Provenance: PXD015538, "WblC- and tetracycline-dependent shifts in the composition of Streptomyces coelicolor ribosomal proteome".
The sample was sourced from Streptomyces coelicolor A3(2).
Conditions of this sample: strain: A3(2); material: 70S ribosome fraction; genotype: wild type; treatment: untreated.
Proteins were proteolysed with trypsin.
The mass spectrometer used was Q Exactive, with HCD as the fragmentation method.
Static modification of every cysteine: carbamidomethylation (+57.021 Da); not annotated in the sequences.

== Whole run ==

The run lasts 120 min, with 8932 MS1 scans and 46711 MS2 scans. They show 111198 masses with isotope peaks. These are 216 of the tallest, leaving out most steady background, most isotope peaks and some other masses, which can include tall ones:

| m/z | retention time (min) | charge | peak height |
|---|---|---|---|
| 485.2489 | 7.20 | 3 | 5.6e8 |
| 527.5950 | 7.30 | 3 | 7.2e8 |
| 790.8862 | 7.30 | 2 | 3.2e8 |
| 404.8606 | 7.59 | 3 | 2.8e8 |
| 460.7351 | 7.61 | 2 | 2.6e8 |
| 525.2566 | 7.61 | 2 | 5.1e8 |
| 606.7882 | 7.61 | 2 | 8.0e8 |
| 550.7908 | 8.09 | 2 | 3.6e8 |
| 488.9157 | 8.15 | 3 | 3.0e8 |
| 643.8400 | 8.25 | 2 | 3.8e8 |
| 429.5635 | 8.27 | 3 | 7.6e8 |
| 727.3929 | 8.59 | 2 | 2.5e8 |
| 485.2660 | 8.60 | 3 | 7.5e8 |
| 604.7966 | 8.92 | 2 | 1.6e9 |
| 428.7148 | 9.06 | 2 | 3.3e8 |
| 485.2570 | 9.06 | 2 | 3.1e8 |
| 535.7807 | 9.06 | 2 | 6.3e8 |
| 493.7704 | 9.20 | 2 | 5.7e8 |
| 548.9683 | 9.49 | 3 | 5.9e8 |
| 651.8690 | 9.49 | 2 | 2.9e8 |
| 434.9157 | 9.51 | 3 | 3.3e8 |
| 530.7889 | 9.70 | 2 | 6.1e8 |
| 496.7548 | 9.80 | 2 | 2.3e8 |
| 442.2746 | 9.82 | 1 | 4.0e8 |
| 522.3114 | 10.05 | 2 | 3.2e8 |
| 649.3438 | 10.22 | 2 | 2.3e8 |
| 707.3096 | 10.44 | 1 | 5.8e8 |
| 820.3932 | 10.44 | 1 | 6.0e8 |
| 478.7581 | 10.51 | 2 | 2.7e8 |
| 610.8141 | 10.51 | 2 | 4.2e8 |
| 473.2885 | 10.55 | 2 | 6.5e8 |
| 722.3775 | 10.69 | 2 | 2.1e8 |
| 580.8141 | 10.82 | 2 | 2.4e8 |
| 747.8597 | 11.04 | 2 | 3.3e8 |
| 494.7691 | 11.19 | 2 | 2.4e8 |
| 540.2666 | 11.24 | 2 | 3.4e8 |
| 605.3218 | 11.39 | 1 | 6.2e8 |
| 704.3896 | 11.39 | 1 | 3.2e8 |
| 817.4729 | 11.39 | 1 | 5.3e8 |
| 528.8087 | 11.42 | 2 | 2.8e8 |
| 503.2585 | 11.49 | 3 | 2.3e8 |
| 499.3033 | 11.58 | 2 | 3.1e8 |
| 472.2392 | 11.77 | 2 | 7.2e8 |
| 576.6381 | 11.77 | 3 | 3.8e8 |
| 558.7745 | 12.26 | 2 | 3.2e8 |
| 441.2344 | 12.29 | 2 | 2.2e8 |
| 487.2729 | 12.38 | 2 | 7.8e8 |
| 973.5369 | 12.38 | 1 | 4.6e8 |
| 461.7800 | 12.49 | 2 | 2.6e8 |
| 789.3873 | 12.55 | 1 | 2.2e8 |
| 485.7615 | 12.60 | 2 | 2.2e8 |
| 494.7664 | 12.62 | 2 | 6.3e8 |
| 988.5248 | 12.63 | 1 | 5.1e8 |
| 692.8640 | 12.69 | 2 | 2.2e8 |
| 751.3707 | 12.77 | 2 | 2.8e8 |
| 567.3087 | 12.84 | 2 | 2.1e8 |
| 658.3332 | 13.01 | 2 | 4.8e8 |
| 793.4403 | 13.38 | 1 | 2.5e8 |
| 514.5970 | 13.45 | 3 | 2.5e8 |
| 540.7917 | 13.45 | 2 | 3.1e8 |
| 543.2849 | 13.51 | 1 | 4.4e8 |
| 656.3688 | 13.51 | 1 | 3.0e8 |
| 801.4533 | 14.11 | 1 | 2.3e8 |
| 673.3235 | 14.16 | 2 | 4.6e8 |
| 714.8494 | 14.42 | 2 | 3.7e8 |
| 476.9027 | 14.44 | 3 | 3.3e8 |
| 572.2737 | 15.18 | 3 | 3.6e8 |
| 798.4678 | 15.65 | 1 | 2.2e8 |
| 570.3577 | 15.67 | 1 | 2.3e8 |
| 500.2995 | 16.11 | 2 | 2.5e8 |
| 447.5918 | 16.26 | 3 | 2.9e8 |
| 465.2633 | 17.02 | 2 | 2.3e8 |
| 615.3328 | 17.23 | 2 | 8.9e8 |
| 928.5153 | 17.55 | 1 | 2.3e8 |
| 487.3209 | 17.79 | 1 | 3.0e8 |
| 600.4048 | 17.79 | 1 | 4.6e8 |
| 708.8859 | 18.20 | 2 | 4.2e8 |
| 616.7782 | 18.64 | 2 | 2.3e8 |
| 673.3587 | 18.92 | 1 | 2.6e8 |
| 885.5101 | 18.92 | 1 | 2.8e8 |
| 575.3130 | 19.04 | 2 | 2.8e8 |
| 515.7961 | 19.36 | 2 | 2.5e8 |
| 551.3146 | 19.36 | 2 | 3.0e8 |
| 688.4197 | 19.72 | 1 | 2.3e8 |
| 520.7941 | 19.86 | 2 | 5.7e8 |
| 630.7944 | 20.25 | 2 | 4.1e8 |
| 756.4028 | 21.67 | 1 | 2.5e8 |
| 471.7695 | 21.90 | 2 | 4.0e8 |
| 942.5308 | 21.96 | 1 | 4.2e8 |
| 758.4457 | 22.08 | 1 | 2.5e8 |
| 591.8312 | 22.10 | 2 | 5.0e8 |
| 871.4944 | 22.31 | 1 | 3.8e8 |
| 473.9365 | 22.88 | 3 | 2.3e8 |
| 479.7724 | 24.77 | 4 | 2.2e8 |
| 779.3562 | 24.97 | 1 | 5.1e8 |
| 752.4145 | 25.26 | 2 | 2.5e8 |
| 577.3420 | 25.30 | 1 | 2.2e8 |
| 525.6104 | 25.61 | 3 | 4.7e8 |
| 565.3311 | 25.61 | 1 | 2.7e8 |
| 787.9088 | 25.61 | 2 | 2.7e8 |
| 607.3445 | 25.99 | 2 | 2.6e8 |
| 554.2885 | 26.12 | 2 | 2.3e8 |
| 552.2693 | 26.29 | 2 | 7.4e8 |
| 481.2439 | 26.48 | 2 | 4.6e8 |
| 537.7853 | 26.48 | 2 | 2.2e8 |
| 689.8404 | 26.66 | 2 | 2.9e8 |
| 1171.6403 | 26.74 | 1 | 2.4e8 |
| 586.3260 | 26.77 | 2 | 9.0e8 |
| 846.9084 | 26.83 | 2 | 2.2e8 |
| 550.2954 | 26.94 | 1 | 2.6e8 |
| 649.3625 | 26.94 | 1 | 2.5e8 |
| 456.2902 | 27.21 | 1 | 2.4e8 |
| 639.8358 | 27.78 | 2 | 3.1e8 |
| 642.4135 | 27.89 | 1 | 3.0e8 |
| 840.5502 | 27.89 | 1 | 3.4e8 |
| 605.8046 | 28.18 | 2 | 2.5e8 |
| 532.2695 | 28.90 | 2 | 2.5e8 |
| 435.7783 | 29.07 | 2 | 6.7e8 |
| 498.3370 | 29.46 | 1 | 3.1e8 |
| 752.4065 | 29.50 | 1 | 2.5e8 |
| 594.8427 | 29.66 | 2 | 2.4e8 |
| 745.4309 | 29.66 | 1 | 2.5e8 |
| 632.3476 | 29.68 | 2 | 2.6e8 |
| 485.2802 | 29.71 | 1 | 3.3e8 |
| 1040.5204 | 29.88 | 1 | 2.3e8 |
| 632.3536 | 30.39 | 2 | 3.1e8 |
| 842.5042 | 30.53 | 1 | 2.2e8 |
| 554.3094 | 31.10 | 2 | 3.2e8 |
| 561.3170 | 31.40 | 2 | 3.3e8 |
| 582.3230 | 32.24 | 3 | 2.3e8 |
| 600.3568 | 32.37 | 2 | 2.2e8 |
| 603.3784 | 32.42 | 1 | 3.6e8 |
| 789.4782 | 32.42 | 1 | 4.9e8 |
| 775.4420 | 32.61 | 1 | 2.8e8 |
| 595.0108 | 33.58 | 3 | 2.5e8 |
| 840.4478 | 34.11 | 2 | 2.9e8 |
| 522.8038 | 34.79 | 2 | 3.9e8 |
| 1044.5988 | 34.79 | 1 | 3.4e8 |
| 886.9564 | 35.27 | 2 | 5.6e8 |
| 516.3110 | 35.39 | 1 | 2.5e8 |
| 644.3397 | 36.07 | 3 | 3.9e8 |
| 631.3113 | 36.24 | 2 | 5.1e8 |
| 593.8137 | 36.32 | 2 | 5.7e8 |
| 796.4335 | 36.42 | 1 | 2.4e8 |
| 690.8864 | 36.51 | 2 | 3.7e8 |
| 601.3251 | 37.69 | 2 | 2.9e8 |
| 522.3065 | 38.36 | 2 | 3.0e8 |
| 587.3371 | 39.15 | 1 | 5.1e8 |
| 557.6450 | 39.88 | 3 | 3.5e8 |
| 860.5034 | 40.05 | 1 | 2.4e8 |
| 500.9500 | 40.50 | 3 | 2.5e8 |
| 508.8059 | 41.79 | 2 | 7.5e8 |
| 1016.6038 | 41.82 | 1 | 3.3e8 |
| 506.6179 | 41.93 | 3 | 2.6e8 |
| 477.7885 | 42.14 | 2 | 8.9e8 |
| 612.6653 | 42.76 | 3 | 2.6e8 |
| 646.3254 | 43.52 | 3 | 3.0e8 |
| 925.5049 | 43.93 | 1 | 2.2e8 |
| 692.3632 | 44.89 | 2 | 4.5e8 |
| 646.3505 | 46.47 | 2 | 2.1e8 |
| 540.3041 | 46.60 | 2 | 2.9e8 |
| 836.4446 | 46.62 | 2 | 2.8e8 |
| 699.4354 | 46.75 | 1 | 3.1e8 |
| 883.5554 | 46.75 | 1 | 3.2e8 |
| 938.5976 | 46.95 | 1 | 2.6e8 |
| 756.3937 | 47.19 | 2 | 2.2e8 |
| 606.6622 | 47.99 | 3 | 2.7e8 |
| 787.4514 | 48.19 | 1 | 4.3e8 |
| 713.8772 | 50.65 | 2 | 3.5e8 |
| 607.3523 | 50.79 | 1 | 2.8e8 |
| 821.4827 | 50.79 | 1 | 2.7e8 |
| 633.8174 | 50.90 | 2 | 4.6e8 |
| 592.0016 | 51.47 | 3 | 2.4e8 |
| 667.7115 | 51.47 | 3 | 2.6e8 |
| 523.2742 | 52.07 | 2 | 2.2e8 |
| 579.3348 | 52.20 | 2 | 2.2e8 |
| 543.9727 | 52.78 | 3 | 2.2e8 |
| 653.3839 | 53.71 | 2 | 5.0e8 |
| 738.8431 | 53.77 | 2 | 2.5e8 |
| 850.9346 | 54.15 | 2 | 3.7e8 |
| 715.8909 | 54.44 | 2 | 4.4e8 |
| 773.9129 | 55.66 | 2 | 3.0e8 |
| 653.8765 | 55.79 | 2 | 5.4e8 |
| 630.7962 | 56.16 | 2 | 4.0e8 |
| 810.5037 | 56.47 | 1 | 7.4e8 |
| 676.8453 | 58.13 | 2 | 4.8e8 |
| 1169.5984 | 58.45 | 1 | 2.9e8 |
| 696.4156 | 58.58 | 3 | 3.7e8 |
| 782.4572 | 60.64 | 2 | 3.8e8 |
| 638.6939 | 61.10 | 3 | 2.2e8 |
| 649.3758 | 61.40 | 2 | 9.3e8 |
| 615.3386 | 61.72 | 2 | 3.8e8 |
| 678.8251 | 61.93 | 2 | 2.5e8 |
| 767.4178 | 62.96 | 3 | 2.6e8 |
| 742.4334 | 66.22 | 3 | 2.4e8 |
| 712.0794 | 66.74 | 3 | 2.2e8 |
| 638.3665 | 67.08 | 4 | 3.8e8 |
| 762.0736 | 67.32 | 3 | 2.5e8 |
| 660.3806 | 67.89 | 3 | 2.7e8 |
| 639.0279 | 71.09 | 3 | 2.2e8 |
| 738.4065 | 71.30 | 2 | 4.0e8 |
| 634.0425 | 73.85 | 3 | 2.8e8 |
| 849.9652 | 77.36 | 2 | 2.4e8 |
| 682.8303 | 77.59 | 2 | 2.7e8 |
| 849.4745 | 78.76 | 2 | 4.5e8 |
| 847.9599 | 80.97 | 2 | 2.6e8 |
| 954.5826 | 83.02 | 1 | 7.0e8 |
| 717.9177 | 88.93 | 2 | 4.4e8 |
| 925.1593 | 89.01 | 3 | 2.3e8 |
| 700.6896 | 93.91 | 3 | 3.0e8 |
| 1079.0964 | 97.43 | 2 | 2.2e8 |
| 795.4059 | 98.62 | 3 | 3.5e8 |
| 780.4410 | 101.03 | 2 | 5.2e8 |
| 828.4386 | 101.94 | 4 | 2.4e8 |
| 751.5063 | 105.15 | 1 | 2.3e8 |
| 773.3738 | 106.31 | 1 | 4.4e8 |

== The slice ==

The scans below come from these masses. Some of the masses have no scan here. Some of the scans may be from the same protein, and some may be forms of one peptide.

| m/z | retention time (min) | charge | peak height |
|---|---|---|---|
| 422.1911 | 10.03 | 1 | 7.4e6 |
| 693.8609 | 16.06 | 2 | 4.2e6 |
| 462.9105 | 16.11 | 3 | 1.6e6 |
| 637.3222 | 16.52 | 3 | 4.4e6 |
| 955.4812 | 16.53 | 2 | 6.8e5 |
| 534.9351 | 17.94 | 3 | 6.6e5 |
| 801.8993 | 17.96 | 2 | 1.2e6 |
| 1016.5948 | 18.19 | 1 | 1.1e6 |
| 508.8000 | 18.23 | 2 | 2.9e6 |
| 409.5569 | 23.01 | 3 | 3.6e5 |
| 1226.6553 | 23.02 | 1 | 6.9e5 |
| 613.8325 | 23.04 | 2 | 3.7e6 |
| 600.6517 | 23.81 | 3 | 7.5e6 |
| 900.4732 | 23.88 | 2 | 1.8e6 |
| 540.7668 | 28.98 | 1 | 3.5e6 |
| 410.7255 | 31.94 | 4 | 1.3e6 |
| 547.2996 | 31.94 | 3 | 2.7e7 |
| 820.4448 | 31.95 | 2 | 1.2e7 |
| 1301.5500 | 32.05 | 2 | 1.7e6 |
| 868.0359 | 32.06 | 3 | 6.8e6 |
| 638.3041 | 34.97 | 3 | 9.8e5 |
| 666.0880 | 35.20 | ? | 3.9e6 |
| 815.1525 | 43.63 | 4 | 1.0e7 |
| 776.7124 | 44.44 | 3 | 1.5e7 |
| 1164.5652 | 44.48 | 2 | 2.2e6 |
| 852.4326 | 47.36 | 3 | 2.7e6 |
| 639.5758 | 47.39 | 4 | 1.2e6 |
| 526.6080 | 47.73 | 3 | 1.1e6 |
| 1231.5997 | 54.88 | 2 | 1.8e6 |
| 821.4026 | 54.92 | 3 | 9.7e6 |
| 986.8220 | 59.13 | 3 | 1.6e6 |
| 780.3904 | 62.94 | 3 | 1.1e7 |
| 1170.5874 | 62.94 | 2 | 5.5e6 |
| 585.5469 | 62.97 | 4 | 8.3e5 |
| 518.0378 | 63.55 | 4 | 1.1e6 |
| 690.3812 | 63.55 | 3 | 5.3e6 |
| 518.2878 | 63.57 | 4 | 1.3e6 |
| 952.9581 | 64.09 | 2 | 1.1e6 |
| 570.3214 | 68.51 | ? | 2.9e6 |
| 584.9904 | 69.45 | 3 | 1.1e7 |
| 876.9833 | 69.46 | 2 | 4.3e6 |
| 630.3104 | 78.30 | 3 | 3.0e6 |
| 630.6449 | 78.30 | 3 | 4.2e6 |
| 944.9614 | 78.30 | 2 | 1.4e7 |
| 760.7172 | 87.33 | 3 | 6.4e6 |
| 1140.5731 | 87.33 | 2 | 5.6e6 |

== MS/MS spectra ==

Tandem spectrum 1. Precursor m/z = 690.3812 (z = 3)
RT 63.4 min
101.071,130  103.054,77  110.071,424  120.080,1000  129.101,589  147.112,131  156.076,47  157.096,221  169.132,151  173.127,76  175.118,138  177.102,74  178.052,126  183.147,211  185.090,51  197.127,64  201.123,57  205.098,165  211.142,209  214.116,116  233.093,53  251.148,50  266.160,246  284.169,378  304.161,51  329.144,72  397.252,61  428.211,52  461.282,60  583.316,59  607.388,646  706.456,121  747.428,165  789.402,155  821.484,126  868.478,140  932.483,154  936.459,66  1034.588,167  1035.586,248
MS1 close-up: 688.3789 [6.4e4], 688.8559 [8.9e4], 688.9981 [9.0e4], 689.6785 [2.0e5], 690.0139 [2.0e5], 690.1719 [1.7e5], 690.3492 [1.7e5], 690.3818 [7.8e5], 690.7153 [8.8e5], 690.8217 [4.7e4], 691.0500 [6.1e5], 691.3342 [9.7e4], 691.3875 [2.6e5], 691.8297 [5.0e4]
Peak annotations: 147.11 y1; 284.17 y2; 397.25 y3; 607.39 y5; 706.46 y6; 821.48 y7; 1034.59 y10; 789.40 b8; 129.10 y1-H2O; 266.16 y2-H2O; 157.10 internal-VG; 169.13 internal-VP-CO; 173.13 internal-TV-CO; 183.15 internal-PL-CO; 197.13 internal-VP; 201.12 internal-TV; 211.14 internal-PL; 214.12 internal-VGG; 251.15 internal-IH; 304.16 internal-VGF; 329.14 internal-GGVD; 461.28 internal-PLIH; 110.07 imm H; 120.08 imm F
Shortlist:
  STKTNTVGFVGGVDVPLIHK (0.90)

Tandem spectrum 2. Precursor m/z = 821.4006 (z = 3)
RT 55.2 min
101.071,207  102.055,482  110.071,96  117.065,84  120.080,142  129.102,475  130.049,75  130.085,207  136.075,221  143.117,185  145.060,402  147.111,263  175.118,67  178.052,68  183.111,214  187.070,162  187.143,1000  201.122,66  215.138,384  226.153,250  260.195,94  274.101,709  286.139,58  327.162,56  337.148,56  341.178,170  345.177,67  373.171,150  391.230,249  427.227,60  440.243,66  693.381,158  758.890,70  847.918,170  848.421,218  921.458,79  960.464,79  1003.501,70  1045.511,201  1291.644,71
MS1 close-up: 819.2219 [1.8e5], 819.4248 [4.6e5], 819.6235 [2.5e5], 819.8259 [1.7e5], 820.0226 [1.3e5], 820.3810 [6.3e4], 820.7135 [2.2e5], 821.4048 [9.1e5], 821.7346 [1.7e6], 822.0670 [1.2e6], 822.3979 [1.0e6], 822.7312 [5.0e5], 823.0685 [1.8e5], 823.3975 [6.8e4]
Peak annotations: 147.11 y1; 260.20 y2; 1291.64 y12; 960.46 y18^2+; 1045.51 y20^2+; 145.06 b2; 274.10 b3; 373.17 b4; 129.10 y1-H2O; 130.09 y1-NH3; 117.07 a2; 345.18 a4; 286.14 internal-GEV; 427.23 internal-SNPK; 101.07 imm Q; 102.06 imm E; 120.08 imm F
Shortlist:
  SGEVGLSDSNPKFADDAELQAAIK (0.90)

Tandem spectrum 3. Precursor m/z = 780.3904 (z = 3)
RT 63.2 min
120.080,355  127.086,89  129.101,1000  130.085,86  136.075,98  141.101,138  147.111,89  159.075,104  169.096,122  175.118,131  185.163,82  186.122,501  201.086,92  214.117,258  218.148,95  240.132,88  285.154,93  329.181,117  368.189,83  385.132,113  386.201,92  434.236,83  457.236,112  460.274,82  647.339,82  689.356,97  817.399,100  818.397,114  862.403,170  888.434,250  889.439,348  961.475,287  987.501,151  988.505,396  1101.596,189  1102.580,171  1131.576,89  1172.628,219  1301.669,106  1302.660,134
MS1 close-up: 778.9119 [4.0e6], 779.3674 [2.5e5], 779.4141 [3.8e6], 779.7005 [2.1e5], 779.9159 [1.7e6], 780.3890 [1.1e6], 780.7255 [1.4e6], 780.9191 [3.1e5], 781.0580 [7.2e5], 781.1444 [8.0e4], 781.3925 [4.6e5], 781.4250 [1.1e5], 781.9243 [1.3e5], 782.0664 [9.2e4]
Peak annotations: 147.11 y1; 218.15 y2; 460.27 y4; 862.40 y8; 961.48 y9; 1131.58 y11; 214.12 b2; 285.15 b3; 647.34 b6; 129.10 y1-H2O; 130.09 y1-NH3; 329.18 y3-H2O; 186.12 a2; 434.24 internal-AAKY; 120.08 imm F; 136.08 imm Y
Shortlist:
  NVAAKYPDTTFGIVDDATIEAK (0.90)
Likely co-fragmented peptide: GAKEALVAEAEELAR, charge 2, m/z 778.91; its peaks: 175.12 y1; 386.20 b4; 457.24 b5; 817.40 y7; 888.43 y8; 987.50 y9

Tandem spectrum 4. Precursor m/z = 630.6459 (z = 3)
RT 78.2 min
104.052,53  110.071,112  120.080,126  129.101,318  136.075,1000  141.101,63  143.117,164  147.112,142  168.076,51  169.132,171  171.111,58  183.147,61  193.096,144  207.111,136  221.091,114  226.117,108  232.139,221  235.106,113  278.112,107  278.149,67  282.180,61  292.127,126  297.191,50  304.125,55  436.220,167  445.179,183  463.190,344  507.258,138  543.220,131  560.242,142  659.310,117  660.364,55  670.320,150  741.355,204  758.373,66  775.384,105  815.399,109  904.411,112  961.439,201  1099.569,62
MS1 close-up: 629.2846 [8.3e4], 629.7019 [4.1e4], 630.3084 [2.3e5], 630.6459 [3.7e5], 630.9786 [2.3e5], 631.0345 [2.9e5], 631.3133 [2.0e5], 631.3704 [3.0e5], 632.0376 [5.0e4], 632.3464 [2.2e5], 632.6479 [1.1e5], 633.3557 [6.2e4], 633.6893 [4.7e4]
Peak annotations: 147.11 y1; 278.15 y2; 436.22 y4; 507.26 y5; 670.32 y6; 741.36 y7; 904.41 y8; 961.44 y9; 463.19 b4; 560.24 b5; 659.31 b6; 758.37 b7; 815.40 b8; 129.10 y1-H2O; 168.08 b2-H2O; 445.18 b4-H2O; 543.22 b5-NH3; 143.12 internal-GI-CO; 171.11 internal-GI; 193.10 internal-GY-CO; 207.11 internal-YA-CO; 221.09 internal-GY; 235.11 internal-YA; 278.11 internal-YN; 292.13 internal-GYA; 104.05 imm M; 136.08 imm Y
Shortlist:
  QGYNPVVGIGYAYASAMK with an M+1 precursor (0.99)

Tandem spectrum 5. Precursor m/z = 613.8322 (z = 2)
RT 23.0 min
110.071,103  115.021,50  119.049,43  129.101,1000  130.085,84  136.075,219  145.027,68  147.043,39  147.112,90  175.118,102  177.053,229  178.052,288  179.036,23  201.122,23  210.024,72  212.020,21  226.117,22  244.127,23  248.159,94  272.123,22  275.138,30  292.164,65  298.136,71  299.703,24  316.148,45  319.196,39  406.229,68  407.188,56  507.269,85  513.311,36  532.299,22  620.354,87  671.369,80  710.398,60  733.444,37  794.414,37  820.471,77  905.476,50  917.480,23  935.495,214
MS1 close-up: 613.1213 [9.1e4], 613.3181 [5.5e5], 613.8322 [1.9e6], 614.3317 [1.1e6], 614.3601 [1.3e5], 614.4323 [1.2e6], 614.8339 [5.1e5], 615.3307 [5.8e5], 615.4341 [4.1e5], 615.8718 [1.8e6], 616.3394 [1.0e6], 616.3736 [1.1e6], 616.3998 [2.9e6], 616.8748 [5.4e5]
Peak annotations: 147.11 y1; 248.16 y2; 319.20 y3; 406.23 y4; 507.27 y5; 620.35 y6; 733.44 y7; 820.47 y8; 935.50 y9; 532.30 y10^2+; 292.16 b2; 407.19 b3; 129.10 y1-H2O; 130.09 y1-NH3; 917.48 y9-H2O; 275.14 b2-NH3; 298.14 internal-DSI-H2O; 316.15 internal-DSI; 136.08 imm Y
Shortlist:
  YKDSILTSATK (0.99)

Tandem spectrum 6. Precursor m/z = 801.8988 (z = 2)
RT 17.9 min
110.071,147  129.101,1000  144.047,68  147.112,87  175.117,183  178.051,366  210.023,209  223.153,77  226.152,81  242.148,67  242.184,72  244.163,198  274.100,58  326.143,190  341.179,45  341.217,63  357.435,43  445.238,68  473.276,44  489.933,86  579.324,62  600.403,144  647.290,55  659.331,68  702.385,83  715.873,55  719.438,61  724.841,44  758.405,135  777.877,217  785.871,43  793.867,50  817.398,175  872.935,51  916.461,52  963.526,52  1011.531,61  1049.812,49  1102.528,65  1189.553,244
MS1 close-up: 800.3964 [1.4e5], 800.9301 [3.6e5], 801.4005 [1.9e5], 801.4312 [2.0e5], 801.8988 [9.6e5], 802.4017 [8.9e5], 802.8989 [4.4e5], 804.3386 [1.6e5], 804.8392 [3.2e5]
Peak annotations: 147.11 y1; 244.16 y2; 445.24 y4; 647.29 y6; 817.40 y8; 916.46 y9; 1102.53 y11; 1189.55 y12; 659.33 y13^2+; 715.87 y14^2+; 129.10 y1-H2O; 226.15 y2-H2O; 341.18 y3-NH3; 274.10 internal-SGE
Shortlist:
  GDLKSGEVGLSDSNPK (0.99)

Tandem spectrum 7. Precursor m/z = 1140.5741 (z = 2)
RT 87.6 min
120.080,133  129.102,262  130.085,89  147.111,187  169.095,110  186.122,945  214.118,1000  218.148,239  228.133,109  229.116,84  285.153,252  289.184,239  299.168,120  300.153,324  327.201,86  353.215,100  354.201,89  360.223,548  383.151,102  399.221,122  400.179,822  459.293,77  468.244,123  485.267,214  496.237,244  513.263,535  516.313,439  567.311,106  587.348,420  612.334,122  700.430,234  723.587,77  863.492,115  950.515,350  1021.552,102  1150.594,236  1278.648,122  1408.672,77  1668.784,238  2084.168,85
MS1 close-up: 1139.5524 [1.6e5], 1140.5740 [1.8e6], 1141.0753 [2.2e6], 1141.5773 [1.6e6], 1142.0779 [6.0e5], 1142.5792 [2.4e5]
Peak annotations: 147.11 y1; 218.15 y2; 289.18 y3; 360.22 y4; 459.29 y5; 516.31 y6; 587.35 y7; 700.43 y8; 863.49 y9; 950.52 y10; 1021.55 y11; 1150.59 y12; 1278.65 y13; 1668.78 y16; 214.12 b2; 285.15 b3; 400.18 b4; 513.26 b5; 612.33 b6; 129.10 y1-H2O; 130.09 y1-NH3; 383.15 b4-NH3; 496.24 b5-NH3; 186.12 a2; 485.27 a5; 228.13 internal-AGV; 229.12 internal-DL; 299.17 internal-AGVA; 300.15 internal-ADL; 399.22 internal-VADL; 120.08 imm F
Shortlist:
  NVADLVFNEQEASYLAGVAAAK (0.99)

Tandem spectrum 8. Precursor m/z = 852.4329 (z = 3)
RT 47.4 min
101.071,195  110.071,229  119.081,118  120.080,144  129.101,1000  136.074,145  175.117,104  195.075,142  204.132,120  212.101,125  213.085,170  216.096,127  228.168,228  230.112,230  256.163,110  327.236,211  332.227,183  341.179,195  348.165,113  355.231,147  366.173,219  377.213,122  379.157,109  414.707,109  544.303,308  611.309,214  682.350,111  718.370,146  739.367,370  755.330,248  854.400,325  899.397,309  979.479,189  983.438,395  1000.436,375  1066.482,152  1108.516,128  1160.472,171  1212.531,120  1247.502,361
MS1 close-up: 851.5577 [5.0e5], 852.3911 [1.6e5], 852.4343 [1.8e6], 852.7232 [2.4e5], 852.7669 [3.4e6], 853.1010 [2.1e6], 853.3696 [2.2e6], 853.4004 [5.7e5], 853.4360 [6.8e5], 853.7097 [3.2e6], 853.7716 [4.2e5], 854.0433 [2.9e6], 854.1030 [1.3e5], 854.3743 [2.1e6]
Peak annotations: 204.13 y2; 332.23 y3; 544.30 y5; 718.37 y7; 979.48 y10; 1108.52 y11; 228.17 b2; 327.24 b3; 129.10 y1-H2O; 341.18 internal-PDK; 379.16 internal-SQY; 101.07 imm Q; 120.08 imm F; 136.07 imm Y
Shortlist:
  VKVVSQYLTQTAEEGGFSSPDKGK (0.90)
Likely co-fragmented peptide: DIHPEYVETQVSCTCGASFTTR, charge 3, m/z 853.37; its peaks: 175.12 y1; 366.17 b3; 377.21 y3; 611.31 y5; 739.37 y7; 755.33 b6; 854.40 b7; 899.40 y8; 983.44 b8; 1000.44 y9; 1160.47 y10; 1247.50 y11

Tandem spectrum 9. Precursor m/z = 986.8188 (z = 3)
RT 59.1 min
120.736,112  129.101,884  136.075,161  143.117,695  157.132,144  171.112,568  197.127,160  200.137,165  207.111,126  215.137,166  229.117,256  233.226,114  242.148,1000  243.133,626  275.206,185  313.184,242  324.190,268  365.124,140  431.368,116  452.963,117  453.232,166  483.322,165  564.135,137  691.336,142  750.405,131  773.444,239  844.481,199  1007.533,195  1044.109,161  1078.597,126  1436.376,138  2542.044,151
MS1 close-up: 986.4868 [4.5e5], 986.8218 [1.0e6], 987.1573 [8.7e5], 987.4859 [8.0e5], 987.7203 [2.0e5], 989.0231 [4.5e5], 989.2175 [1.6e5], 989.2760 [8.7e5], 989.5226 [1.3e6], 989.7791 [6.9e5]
Peak annotations: 275.21 y2; 773.44 y7; 844.48 y8; 1007.53 y9; 171.11 b2; 242.15 b3; 129.10 y1-H2O; 143.12 a2; 200.14 internal-AK; 215.14 internal-LE-CO; 243.13 internal-LE; 136.08 imm Y
Shortlist:
  GLAIAYDVGGKGDQSFNDAAYAGLEQAKK with an M+1 precursor (0.65)
  GLAIAYDVGGKGDQSFN[Deamidated]DAAYAGLEQAKK (0.20)
  GLAIAYDVGGKGDQ[Deamidated]SFNDAAYAGLEQAKK (0.05)

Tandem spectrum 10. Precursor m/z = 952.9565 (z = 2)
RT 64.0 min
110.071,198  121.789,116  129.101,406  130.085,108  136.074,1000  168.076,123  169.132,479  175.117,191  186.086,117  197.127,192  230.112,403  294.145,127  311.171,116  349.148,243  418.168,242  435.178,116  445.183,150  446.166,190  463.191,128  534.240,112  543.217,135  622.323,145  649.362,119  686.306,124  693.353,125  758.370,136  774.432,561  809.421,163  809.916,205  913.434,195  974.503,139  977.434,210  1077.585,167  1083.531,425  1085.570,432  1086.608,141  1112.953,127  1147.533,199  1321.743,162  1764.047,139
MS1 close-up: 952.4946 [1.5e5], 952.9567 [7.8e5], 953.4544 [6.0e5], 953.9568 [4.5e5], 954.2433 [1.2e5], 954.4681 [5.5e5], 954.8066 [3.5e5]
Peak annotations: 294.15 y2; 686.31 y6; 977.43 y9; 1147.53 y11; 186.09 b2; 349.15 b3; 463.19 b4; 758.37 b7; 129.10 y1-H2O; 130.09 y1-NH3; 693.35 y7-CH4SO; 913.43 y9-CH4SO; 1083.53 y11-CH4SO; 168.08 b2-H2O; 445.18 b4-H2O; 446.17 b4-NH3; 543.22 b5-NH3; 230.11 internal-ASA; 311.17 internal-NPV; 136.07 imm Y
Shortlist:
  QGYNPVVGIGYAYASAM[Oxidation]K (0.90)

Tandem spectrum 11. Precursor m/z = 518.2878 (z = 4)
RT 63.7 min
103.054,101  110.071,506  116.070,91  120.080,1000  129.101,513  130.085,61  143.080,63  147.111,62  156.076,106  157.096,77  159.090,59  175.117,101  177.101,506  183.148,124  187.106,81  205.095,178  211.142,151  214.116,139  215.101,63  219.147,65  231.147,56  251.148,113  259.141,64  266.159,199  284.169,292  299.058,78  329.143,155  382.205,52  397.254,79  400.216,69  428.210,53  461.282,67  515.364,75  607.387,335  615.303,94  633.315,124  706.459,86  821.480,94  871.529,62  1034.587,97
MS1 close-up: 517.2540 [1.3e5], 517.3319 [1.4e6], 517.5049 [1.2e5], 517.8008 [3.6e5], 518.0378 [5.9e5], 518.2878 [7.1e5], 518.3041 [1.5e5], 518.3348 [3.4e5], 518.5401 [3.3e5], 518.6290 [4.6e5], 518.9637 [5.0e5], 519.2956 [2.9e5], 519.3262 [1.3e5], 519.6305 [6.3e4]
Peak annotations: 147.11 y1; 284.17 y2; 397.25 y3; 607.39 y5; 706.46 y6; 821.48 y7; 1034.59 y10; 633.32 b6; 129.10 y1-H2O; 130.09 y1-NH3; 266.16 y2-H2O; 400.22 b4-H2O; 615.30 b6-H2O; 157.10 internal-VG; 177.10 internal-GF-CO; 183.15 internal-PL-CO; 187.11 internal-VD-CO; 205.10 internal-GF; 211.14 internal-PL; 214.12 internal-VGG; 215.10 internal-VD; 251.15 internal-IH; 329.14 internal-GGVD; 461.28 internal-PLIH; 110.07 imm H; 120.08 imm F
Shortlist:
  STKTNTVGFVGGVDVPLIHK with an M+1 precursor (0.90)

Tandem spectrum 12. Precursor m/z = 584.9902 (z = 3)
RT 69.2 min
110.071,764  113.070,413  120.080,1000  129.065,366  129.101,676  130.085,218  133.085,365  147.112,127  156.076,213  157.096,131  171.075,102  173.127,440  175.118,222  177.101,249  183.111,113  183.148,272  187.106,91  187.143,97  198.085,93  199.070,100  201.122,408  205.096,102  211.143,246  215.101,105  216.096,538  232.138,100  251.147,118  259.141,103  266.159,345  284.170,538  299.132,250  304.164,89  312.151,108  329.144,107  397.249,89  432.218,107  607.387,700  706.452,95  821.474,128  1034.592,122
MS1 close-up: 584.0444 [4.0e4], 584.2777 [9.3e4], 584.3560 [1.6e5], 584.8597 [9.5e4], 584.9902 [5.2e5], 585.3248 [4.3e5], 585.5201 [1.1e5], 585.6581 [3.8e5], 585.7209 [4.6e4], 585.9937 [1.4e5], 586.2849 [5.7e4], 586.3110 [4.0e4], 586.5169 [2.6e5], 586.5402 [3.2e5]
Against scan 1, the neutral mass is about 316.17 Da lighter. Recurring here: scan 1's y1, y2, y3, y5, y6, y7 and y10.
Peak annotations: 147.11 y1; 284.17 y2; 397.25 y3; 607.39 y5; 706.45 y6; 821.47 y7; 1034.59 y10; 216.10 b2; 129.10 y1-H2O; 130.09 y1-NH3; 266.16 y2-H2O; 198.09 b2-H2O; 199.07 b2-NH3; 299.13 b3-H2O; 157.10 internal-VG; 173.13 internal-TV-CO; 177.10 internal-GF-CO; 183.11 internal-TV-H2O; 183.15 internal-PL-CO; 187.11 internal-VD-CO; 201.12 internal-TV; 205.10 internal-GF; 211.14 internal-PL; 215.10 internal-VD; 251.15 internal-IH; 304.16 internal-VGF; 312.15 internal-DVP; 329.14 internal-GGVD; 110.07 imm H; 120.08 imm F
Shortlist:
  TNTVGFVGGVDVPLIHK (0.99)

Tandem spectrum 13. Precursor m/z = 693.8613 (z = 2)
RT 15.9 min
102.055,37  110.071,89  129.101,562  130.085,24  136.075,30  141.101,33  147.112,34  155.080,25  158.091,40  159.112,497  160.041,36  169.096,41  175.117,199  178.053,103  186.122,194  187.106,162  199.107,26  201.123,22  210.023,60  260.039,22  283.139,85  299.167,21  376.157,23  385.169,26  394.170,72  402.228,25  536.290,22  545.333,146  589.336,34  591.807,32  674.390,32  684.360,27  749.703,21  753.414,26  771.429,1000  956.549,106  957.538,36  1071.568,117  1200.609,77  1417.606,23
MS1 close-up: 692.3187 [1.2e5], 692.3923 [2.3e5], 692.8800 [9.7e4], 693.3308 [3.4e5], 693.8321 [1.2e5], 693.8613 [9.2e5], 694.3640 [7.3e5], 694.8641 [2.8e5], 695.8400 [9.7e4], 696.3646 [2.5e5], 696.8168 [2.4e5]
Peak annotations: 175.12 y1; 545.33 y5; 771.43 y7; 956.55 y9; 1071.57 y10; 536.29 y10^2+; 1200.61 y11; 187.11 b2; 158.09 y1-NH3; 753.41 y7-H2O; 591.81 y11-H2O^2+; 169.10 b2-H2O; 159.11 a2; 186.12 internal-GK; 385.17 internal-PETG; 102.06 imm E
Shortlist:
  SVEDGKPETGIVR (0.99)

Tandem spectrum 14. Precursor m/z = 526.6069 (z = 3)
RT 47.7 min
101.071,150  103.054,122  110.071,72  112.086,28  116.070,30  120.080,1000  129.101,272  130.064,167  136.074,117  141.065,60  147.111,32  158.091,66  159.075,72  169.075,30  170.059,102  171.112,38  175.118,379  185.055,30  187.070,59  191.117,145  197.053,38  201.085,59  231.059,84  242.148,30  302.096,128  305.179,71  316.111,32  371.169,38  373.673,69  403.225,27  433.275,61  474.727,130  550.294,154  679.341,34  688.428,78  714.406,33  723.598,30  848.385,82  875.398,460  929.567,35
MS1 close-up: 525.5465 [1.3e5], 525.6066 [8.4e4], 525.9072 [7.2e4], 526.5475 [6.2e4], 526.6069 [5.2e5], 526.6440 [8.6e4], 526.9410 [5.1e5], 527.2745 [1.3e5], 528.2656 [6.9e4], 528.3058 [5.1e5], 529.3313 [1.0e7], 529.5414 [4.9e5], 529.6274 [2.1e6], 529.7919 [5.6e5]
Peak annotations: 147.11 y1; 305.18 y3; 433.28 y4; 688.43 y7; 929.57 y9; 129.10 y1-H2O; 191.12 a2; 302.10 internal-ADD; 316.11 internal-DAE; 101.07 imm Q; 120.08 imm F
Shortlist:
  FADDAELQAAIKSAK (0.80)

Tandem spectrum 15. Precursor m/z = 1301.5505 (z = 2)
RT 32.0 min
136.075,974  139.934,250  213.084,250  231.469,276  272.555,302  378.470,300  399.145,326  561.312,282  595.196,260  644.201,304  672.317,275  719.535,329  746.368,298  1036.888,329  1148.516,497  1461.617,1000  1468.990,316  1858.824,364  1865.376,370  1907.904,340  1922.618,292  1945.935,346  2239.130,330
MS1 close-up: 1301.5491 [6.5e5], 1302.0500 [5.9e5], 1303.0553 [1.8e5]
Peak annotations: 746.37 y6; 1148.52 y10; 1461.62 y13; 1858.82 y17-NH3; 136.08 imm Y
Shortlist:
  EFGYETADVEPTDGETDADKEQR (0.60)

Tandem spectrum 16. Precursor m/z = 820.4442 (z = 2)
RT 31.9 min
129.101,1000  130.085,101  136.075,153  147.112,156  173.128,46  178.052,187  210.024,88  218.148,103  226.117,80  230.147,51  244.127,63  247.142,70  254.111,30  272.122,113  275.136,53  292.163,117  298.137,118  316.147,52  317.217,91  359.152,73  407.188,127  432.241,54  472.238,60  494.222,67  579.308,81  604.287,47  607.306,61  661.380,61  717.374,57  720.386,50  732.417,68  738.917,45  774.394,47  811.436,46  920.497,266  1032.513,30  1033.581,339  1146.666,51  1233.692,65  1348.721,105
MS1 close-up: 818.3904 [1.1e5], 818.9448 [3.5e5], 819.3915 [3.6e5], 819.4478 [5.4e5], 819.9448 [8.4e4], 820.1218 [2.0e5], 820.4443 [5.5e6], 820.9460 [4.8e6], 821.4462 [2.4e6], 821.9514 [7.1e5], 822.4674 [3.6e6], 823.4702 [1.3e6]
Against scan 5, the neutral mass is about 413.22 Da heavier. Shared peaks include scan 5's b2, b3 and y1. Moved by the same mass: that scan's y2 to 661.38 (y6 here), y3 to 732.42 (y7 here), y5 to 920.50 (y9 here), y6 to 1033.58 (y10 here), y7 to 1146.67 (y11 here).
Peak annotations: 147.11 y1; 218.15 y2; 317.22 y3; 432.24 y4; 661.38 y6; 732.42 y7; 920.50 y9; 1033.58 y10; 1146.67 y11; 1233.69 y12; 1348.72 y13; 738.92 y14^2+; 292.16 b2; 407.19 b3; 494.22 b4; 607.31 b5; 720.39 b6; 129.10 y1-H2O; 130.09 y1-NH3; 275.14 b2-NH3; 579.31 a5; 811.44 precursor-H2O^2+; 230.15 internal-TK; 244.13 internal-KD; 298.14 internal-DSI-H2O; 316.15 internal-DSI; 136.08 imm Y
Shortlist:
  YKDSILTSATKDVAK (0.99)

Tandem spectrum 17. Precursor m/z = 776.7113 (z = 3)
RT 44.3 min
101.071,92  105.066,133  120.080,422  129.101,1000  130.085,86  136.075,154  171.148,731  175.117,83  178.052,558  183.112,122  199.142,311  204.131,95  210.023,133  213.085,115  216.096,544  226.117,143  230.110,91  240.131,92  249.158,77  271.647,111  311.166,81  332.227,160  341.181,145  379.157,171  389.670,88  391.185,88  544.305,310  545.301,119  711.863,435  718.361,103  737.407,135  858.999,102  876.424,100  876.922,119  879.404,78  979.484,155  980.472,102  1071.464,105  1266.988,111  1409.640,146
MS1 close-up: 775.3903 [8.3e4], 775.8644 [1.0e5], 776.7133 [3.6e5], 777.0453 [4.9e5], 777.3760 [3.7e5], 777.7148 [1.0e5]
Against scan 8, the neutral mass is about 227.16 Da lighter. The peaks in common include scan 8's y2, y3, y5, y7 and y10.
Peak annotations: 204.13 y2; 332.23 y3; 544.31 y5; 718.36 y7; 979.48 y10; 1409.64 y14; 876.42 y17^2+; 199.14 b2; 129.10 y1-H2O; 130.09 y1-NH3; 171.15 a2; 341.18 internal-PDK; 379.16 internal-SQY; 101.07 imm Q; 120.08 imm F; 136.08 imm Y; 876.92 y17^2+ iso1
Shortlist:
  VVSQYLTQTAEEGGFSSPDKGK (0.90)

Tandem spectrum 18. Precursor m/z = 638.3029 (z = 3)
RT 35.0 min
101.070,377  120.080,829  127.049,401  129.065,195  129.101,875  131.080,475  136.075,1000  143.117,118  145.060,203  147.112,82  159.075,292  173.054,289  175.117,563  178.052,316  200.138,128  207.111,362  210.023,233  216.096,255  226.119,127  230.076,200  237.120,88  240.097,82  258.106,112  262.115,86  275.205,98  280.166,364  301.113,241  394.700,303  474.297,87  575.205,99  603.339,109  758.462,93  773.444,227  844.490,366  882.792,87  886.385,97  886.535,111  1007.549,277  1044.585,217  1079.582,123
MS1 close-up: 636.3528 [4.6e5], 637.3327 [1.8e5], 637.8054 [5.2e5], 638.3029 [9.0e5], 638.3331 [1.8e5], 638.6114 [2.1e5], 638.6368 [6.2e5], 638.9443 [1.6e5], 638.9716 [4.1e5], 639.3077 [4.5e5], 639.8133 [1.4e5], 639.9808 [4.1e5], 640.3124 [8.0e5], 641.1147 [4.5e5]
Peak annotations: 147.11 y1; 275.21 y2; 474.30 y4; 603.34 y5; 773.44 y7; 844.49 y8; 1007.55 y9; 173.05 b2; 301.11 b3; 129.10 y1-H2O; 145.06 a2; 258.11 internal-DAA; 101.07 imm Q; 120.08 imm F; 136.08 imm Y
Shortlist:
  GDQSFNDAAYAGLEQAKK (0.99)

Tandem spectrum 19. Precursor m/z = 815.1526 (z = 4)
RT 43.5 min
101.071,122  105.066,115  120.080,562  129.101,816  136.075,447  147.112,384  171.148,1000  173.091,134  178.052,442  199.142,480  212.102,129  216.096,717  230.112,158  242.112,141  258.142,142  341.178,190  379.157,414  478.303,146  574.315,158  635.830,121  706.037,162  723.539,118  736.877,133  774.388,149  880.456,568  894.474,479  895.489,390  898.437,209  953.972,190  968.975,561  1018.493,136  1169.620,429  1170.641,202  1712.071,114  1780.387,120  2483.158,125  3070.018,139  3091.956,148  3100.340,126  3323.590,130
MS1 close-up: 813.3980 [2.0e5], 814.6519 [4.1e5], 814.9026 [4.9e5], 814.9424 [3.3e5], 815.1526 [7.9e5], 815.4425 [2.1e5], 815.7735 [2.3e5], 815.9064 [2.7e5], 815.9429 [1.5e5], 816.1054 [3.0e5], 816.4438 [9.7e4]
Peak annotations: 147.11 y1; 574.32 y5; 774.39 y7; 953.97 y19^2+; 1018.49 y20^2+; 199.14 b2; 129.10 y1-H2O; 258.14 y2-H2O; 171.15 a2; 341.18 internal-PDK; 379.16 internal-SQY; 101.07 imm Q; 120.08 imm F; 136.08 imm Y
Shortlist:
  VVSQYLTQTAEEGGFSSPDKGKTAAEGQIEK with an M+2 precursor (0.60)

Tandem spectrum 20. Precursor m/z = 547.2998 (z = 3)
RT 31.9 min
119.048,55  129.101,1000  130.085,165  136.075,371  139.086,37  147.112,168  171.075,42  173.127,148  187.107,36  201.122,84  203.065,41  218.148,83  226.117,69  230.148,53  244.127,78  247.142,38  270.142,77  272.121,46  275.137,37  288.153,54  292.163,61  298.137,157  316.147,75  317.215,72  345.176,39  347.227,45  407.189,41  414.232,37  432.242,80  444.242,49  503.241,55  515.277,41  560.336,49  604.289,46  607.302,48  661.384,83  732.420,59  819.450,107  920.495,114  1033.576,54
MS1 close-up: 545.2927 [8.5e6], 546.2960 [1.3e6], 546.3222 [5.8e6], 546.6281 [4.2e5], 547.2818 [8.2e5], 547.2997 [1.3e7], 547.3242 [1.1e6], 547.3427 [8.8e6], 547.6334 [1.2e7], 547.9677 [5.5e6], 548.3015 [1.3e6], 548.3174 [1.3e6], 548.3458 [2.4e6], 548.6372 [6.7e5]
Same neutral mass as scan 16, in a different charge state and at about the same time. Recurring here: scan 16's y1, y2, y3, y4, y6, y7, y9 and y10.
Peak annotations: 147.11 y1; 218.15 y2; 317.22 y3; 432.24 y4; 560.34 y5; 661.38 y6; 732.42 y7; 819.45 y8; 920.50 y9; 1033.58 y10; 292.16 b2; 407.19 b3; 607.30 b5; 129.10 y1-H2O; 130.09 y1-NH3; 201.12 y2-NH3; 414.23 y4-H2O; 275.14 b2-NH3; 203.07 internal-DS; 230.15 internal-TK; 244.13 internal-KD; 298.14 internal-DSI-H2O; 316.15 internal-DSI; 345.18 internal-TKD; 444.24 internal-KDSI; 136.08 imm Y
Shortlist:
  YKDSILTSATKDVAK (0.99)

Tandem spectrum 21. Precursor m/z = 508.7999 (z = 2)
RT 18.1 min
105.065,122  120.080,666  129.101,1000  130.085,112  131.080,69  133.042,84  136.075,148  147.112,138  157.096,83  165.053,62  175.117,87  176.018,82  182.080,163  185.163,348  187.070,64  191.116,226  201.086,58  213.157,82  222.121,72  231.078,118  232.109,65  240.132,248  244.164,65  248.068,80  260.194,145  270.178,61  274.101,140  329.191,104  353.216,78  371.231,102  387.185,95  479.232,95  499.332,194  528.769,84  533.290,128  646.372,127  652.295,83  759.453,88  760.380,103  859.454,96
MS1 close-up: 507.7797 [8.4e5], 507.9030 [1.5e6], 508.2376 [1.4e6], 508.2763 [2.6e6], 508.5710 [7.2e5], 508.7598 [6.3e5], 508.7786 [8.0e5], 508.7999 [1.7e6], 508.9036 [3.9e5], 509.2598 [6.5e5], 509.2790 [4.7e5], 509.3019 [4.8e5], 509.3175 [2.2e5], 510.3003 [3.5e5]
Peak annotations: 147.11 y1; 260.19 y2; 533.29 y5; 646.37 y6; 759.45 y7; 371.23 b3; 129.10 y1-H2O; 130.09 y1-NH3; 240.13 b2-H2O; 353.22 b3-H2O
Shortlist:
  EKIISGEIK (0.99)

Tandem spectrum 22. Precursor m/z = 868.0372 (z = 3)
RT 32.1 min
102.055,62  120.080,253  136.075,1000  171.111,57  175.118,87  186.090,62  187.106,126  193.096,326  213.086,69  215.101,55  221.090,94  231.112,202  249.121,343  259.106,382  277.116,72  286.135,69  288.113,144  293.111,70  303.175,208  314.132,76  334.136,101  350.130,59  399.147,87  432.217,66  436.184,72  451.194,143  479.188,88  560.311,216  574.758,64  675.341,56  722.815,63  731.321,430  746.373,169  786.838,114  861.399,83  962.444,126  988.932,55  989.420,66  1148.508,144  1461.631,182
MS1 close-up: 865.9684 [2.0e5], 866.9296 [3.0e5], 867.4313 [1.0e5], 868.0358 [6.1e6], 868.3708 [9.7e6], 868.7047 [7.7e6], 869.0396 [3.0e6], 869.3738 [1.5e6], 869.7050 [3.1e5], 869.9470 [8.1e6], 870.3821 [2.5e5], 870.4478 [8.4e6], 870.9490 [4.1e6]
Peak annotations: 175.12 y1; 303.18 y2; 432.22 y3; 560.31 y4; 675.34 y5; 746.37 y6; 861.40 y7; 962.44 y8; 1148.51 y10; 574.76 y10^2+; 1461.63 y13; 731.32 y13^2+; 988.93 y18^2+; 277.12 b2; 334.14 b3; 786.84 y14-H2O^2+; 259.11 b2-H2O; 479.19 b4-H2O; 102.06 a1; 249.12 a2; 187.11 internal-DV-CO; 193.10 internal-GY-CO; 215.10 internal-DV; 221.09 internal-GY; 286.14 internal-ADV; 293.11 internal-YE; 314.13 internal-PTD; 350.13 internal-GYE; 120.08 imm F; 136.08 imm Y
Shortlist:
  EFGYETADVEPTDGETDADKEQR (0.99)

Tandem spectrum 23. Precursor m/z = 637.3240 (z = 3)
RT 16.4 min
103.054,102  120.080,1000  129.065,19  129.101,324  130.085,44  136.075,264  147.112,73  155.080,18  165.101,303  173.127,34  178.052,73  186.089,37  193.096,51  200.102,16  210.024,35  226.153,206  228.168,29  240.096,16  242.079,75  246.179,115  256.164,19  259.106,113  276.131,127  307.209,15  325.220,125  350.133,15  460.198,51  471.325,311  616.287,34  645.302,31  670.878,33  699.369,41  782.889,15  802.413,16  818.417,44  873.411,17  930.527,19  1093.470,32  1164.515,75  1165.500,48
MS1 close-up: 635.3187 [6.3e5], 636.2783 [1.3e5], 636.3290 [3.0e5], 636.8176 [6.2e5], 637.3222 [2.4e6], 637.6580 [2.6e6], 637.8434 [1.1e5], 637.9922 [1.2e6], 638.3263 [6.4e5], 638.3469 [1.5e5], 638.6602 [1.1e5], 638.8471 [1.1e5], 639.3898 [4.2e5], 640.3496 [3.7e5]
Peak annotations: 147.11 y1; 246.18 y2; 471.33 y4; 802.41 y7; 930.53 y8; 276.13 b2; 129.10 y1-H2O; 130.09 y1-NH3; 228.17 y2-H2O; 259.11 b2-NH3; 873.41 b16-H2O^2+; 129.07 internal-AG; 200.10 internal-QA; 226.15 internal-PK; 325.22 internal-PKV; 350.13 internal-GYE; 460.20 internal-KDTD; 120.08 imm F; 136.08 imm Y
Shortlist:
  FQAGYEQGVKDTDPKVK (0.90)

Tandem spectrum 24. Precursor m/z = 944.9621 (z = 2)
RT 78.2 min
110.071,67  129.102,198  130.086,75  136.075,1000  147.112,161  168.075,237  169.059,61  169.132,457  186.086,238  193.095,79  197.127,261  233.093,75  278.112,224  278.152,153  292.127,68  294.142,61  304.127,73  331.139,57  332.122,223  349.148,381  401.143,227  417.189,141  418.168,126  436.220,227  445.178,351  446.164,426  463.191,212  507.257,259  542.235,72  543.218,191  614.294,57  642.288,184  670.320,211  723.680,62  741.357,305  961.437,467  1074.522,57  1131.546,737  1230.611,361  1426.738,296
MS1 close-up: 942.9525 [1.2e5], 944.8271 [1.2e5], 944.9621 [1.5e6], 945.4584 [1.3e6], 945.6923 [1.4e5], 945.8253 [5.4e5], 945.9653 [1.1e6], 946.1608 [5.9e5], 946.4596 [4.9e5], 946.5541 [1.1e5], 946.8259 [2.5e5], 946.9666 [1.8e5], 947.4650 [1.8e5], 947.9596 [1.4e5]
Relative to scan 10, this peptide measures about 15.99 Da lighter. The peaks in common include scan 10's b2, b3 and b4. Moved by the same mass: scan 10's y2 to 278.15, y6 to 670.32, y9 to 961.44, y11 to 1131.55.
Peak annotations: 147.11 y1; 278.15 y2; 436.22 y4; 507.26 y5; 670.32 y6; 741.36 y7; 961.44 y9; 1074.52 y10; 1131.55 y11; 1230.61 y12; 1426.74 y14; 186.09 b2; 349.15 b3; 463.19 b4; 129.10 y1-H2O; 130.09 y1-NH3; 168.08 b2-H2O; 169.06 b2-NH3; 331.14 b3-H2O; 332.12 b3-NH3; 445.18 b4-H2O; 446.16 b4-NH3; 542.24 b5-H2O; 543.22 b5-NH3; 642.29 b6-NH3; 169.13 internal-PV-CO; 197.13 internal-PV; 278.11 internal-YN; 292.13 internal-GYA; 136.08 imm Y
Shortlist:
  QGYNPVVGIGYAYASAMK (0.99)

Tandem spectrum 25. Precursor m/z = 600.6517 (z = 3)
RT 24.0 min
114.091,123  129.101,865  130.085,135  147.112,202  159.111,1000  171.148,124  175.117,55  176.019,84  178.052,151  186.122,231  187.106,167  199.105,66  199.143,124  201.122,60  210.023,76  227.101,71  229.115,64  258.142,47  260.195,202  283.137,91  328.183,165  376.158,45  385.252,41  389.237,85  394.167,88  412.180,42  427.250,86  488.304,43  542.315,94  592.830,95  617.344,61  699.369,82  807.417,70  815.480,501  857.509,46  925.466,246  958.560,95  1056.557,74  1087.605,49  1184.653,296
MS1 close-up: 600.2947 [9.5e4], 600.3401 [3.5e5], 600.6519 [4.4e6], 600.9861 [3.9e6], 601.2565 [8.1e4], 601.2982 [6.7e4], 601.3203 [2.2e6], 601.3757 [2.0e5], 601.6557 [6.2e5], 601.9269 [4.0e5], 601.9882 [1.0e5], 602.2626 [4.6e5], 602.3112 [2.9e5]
Relative to scan 13, this peptide measures about 413.23 Da heavier. Shared peaks include scan 13's b2. Moved by the same mass: that scan's y5 to 958.56 (y9 here), y7 to 1184.65 (y11 here).
Peak annotations: 147.11 y1; 260.20 y2; 857.51 y8; 958.56 y9; 1087.61 y10; 1184.65 y11; 592.83 y11^2+; 807.42 y15^2+; 187.11 b2; 129.10 y1-H2O; 130.09 y1-NH3; 159.11 a2
Shortlist:
  SVEDGKPETGIVRGDLK (0.90)

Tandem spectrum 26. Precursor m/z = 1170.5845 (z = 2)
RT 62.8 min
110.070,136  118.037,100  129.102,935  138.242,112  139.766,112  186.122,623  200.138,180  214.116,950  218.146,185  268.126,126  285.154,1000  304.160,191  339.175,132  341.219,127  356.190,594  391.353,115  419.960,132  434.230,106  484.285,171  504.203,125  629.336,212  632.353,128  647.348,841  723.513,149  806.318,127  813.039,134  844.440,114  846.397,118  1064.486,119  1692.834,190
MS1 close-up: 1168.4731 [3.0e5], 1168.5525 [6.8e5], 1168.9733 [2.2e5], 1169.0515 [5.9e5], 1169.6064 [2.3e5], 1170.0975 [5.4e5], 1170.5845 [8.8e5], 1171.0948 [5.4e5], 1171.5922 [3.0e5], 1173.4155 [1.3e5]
Peak annotations: 218.15 y2; 632.35 y6; 1692.83 y16; 214.12 b2; 285.15 b3; 356.19 b4; 484.29 b5; 647.35 b6; 129.10 y1-H2O; 200.14 y2-H2O; 268.13 b3-NH3; 629.34 b6-H2O; 186.12 a2
Shortlist:
  NVAAKYPDTTFGIVDDATIEAK with an M+1 precursor (0.90)

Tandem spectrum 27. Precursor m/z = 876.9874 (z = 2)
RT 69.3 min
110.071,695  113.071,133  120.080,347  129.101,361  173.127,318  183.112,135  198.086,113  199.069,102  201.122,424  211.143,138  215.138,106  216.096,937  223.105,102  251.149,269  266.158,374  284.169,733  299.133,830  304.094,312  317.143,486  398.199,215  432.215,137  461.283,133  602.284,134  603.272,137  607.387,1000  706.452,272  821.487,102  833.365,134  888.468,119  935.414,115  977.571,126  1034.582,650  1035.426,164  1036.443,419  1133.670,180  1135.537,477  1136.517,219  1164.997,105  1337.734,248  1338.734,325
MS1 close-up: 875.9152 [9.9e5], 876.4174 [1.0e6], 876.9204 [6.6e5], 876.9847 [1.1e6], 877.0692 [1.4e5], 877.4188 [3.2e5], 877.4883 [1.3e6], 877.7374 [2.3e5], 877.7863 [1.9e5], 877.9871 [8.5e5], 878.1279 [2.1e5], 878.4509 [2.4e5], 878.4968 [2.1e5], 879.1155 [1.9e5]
The same neutral mass as scan 12, at another charge and at about the same time. The peaks in common include scan 12's b2, y2, y5, y6, y7 and y10.
Peak annotations: 284.17 y2; 607.39 y5; 706.45 y6; 821.49 y7; 977.57 y9; 1034.58 y10; 1133.67 y11; 1337.73 y13; 216.10 b2; 317.14 b3; 129.10 y1-H2O; 266.16 y2-H2O; 198.09 b2-H2O; 199.07 b2-NH3; 299.13 b3-H2O; 398.20 b4-H2O; 602.28 b6-H2O; 603.27 b6-NH3; 173.13 internal-TV-CO; 183.11 internal-TV-H2O; 201.12 internal-TV; 211.14 internal-PL; 251.15 internal-IH; 461.28 internal-PLIH; 110.07 imm H; 120.08 imm F; 1338.73 y13 iso1
Shortlist:
  TNTVGFVGGVDVPLIHK (0.90)

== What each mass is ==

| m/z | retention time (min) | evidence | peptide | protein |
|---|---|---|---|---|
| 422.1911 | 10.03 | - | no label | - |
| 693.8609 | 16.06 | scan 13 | SVEDGKPETGIVR | Lipoprotein (Q9AK41) |
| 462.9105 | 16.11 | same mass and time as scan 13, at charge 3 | SVEDGKPETGIVR | Lipoprotein (Q9AK41) |
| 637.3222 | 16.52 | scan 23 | FQAGYEQGVKDTDPKVK | Lipoprotein (Q9AK41) |
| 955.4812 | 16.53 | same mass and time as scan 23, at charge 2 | FQAGYEQGVKDTDPKVK | Lipoprotein (Q9AK41) |
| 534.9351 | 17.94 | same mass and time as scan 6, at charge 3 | GDLKSGEVGLSDSNPK | Lipoprotein (Q9AK41) |
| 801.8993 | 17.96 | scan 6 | GDLKSGEVGLSDSNPK | Lipoprotein (Q9AK41) |
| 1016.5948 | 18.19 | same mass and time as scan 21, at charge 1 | EKIISGEIK | Lipoprotein (Q9AK41) |
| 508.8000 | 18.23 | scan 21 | EKIISGEIK | Lipoprotein (Q9AK41) |
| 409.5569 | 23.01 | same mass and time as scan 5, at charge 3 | YKDSILTSATK | Lipoprotein (Q9AK41) |
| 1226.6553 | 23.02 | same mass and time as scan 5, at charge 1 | YKDSILTSATK | Lipoprotein (Q9AK41) |
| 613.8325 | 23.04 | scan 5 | YKDSILTSATK | Lipoprotein (Q9AK41) |
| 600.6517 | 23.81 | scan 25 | SVEDGKPETGIVRGDLK | Lipoprotein (Q9AK41) |
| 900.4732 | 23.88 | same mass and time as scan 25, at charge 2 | SVEDGKPETGIVRGDLK | Lipoprotein (Q9AK41) |
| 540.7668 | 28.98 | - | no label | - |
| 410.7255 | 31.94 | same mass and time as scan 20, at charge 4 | YKDSILTSATKDVAK | Lipoprotein (Q9AK41) |
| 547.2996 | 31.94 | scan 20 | YKDSILTSATKDVAK | Lipoprotein (Q9AK41) |
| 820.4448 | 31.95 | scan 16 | YKDSILTSATKDVAK | Lipoprotein (Q9AK41) |
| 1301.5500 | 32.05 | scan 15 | EFGYETADVEPTDGETDADKEQR (uncertain) | Lipoprotein (Q9AK41), if the peptide is right |
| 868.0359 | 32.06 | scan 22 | EFGYETADVEPTDGETDADKEQR | Lipoprotein (Q9AK41) |
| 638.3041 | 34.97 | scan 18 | GDQSFNDAAYAGLEQAKK | Lipoprotein (Q9AK41) |
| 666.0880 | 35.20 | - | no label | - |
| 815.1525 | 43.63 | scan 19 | VVSQYLTQTAEEGGFSSPDKGKTAAEGQIEK with an M+2 precursor (uncertain) | Lipoprotein (Q9AK41), if the peptide is right |
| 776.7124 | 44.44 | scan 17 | VVSQYLTQTAEEGGFSSPDKGK | Lipoprotein (Q9AK41) |
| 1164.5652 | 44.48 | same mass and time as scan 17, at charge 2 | VVSQYLTQTAEEGGFSSPDKGK | Lipoprotein (Q9AK41) |
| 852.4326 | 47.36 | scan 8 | VKVVSQYLTQTAEEGGFSSPDKGK | Lipoprotein (Q9AK41) |
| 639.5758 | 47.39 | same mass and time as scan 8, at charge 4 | VKVVSQYLTQTAEEGGFSSPDKGK | Lipoprotein (Q9AK41) |
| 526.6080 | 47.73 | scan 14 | FADDAELQAAIKSAK (uncertain) | Lipoprotein (Q9AK41), if the peptide is right |
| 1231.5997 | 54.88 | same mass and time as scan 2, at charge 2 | SGEVGLSDSNPKFADDAELQAAIK | Lipoprotein (Q9AK41) |
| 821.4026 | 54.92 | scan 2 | SGEVGLSDSNPKFADDAELQAAIK | Lipoprotein (Q9AK41) |
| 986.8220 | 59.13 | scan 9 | GLAIAYDVGGKGDQSFNDAAYAGLEQAKK with an M+1 precursor (uncertain) | Lipoprotein (Q9AK41) |
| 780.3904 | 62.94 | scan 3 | NVAAKYPDTTFGIVDDATIEAK | Lipoprotein (Q9AK41) |
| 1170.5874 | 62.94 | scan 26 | NVAAKYPDTTFGIVDDATIEAK with an M+1 precursor | Lipoprotein (Q9AK41) |
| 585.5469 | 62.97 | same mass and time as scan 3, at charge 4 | NVAAKYPDTTFGIVDDATIEAK | Lipoprotein (Q9AK41) |
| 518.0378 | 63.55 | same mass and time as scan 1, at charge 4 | STKTNTVGFVGGVDVPLIHK | Lipoprotein (Q9AK41) |
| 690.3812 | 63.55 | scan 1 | STKTNTVGFVGGVDVPLIHK | Lipoprotein (Q9AK41) |
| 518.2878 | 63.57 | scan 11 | STKTNTVGFVGGVDVPLIHK with an M+1 precursor | Lipoprotein (Q9AK41) |
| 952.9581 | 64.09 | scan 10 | QGYNPVVGIGYAYASAM[Oxidation]K | Lipoprotein (Q9AK41) |
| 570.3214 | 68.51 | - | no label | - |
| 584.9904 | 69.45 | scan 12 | TNTVGFVGGVDVPLIHK | Lipoprotein (Q9AK41) |
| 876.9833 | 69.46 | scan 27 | TNTVGFVGGVDVPLIHK | Lipoprotein (Q9AK41) |
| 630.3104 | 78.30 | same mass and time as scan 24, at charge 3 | QGYNPVVGIGYAYASAMK | Lipoprotein (Q9AK41) |
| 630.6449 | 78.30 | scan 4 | QGYNPVVGIGYAYASAMK with an M+1 precursor | Lipoprotein (Q9AK41) |
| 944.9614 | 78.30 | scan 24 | QGYNPVVGIGYAYASAMK | Lipoprotein (Q9AK41) |
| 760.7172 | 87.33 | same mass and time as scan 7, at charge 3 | NVADLVFNEQEASYLAGVAAAK | Lipoprotein (Q9AK41) |
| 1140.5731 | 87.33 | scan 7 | NVADLVFNEQEASYLAGVAAAK | Lipoprotein (Q9AK41) |

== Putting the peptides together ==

- Scans 1, 2, 3, 4, 5, 6, 7, 8, 9, 10, 11, 12, 13, 16, 17, 18, 20, 21, 22, 23, 24, 25, 26 and 27: 18 peptides of Lipoprotein (SCO4885, Q9AK41). These scans cover residues 40-91, 98-218, 270-284, 292-332 and 336-344 of its 348 residues. Scans 14, 15 and 19 may belong here too.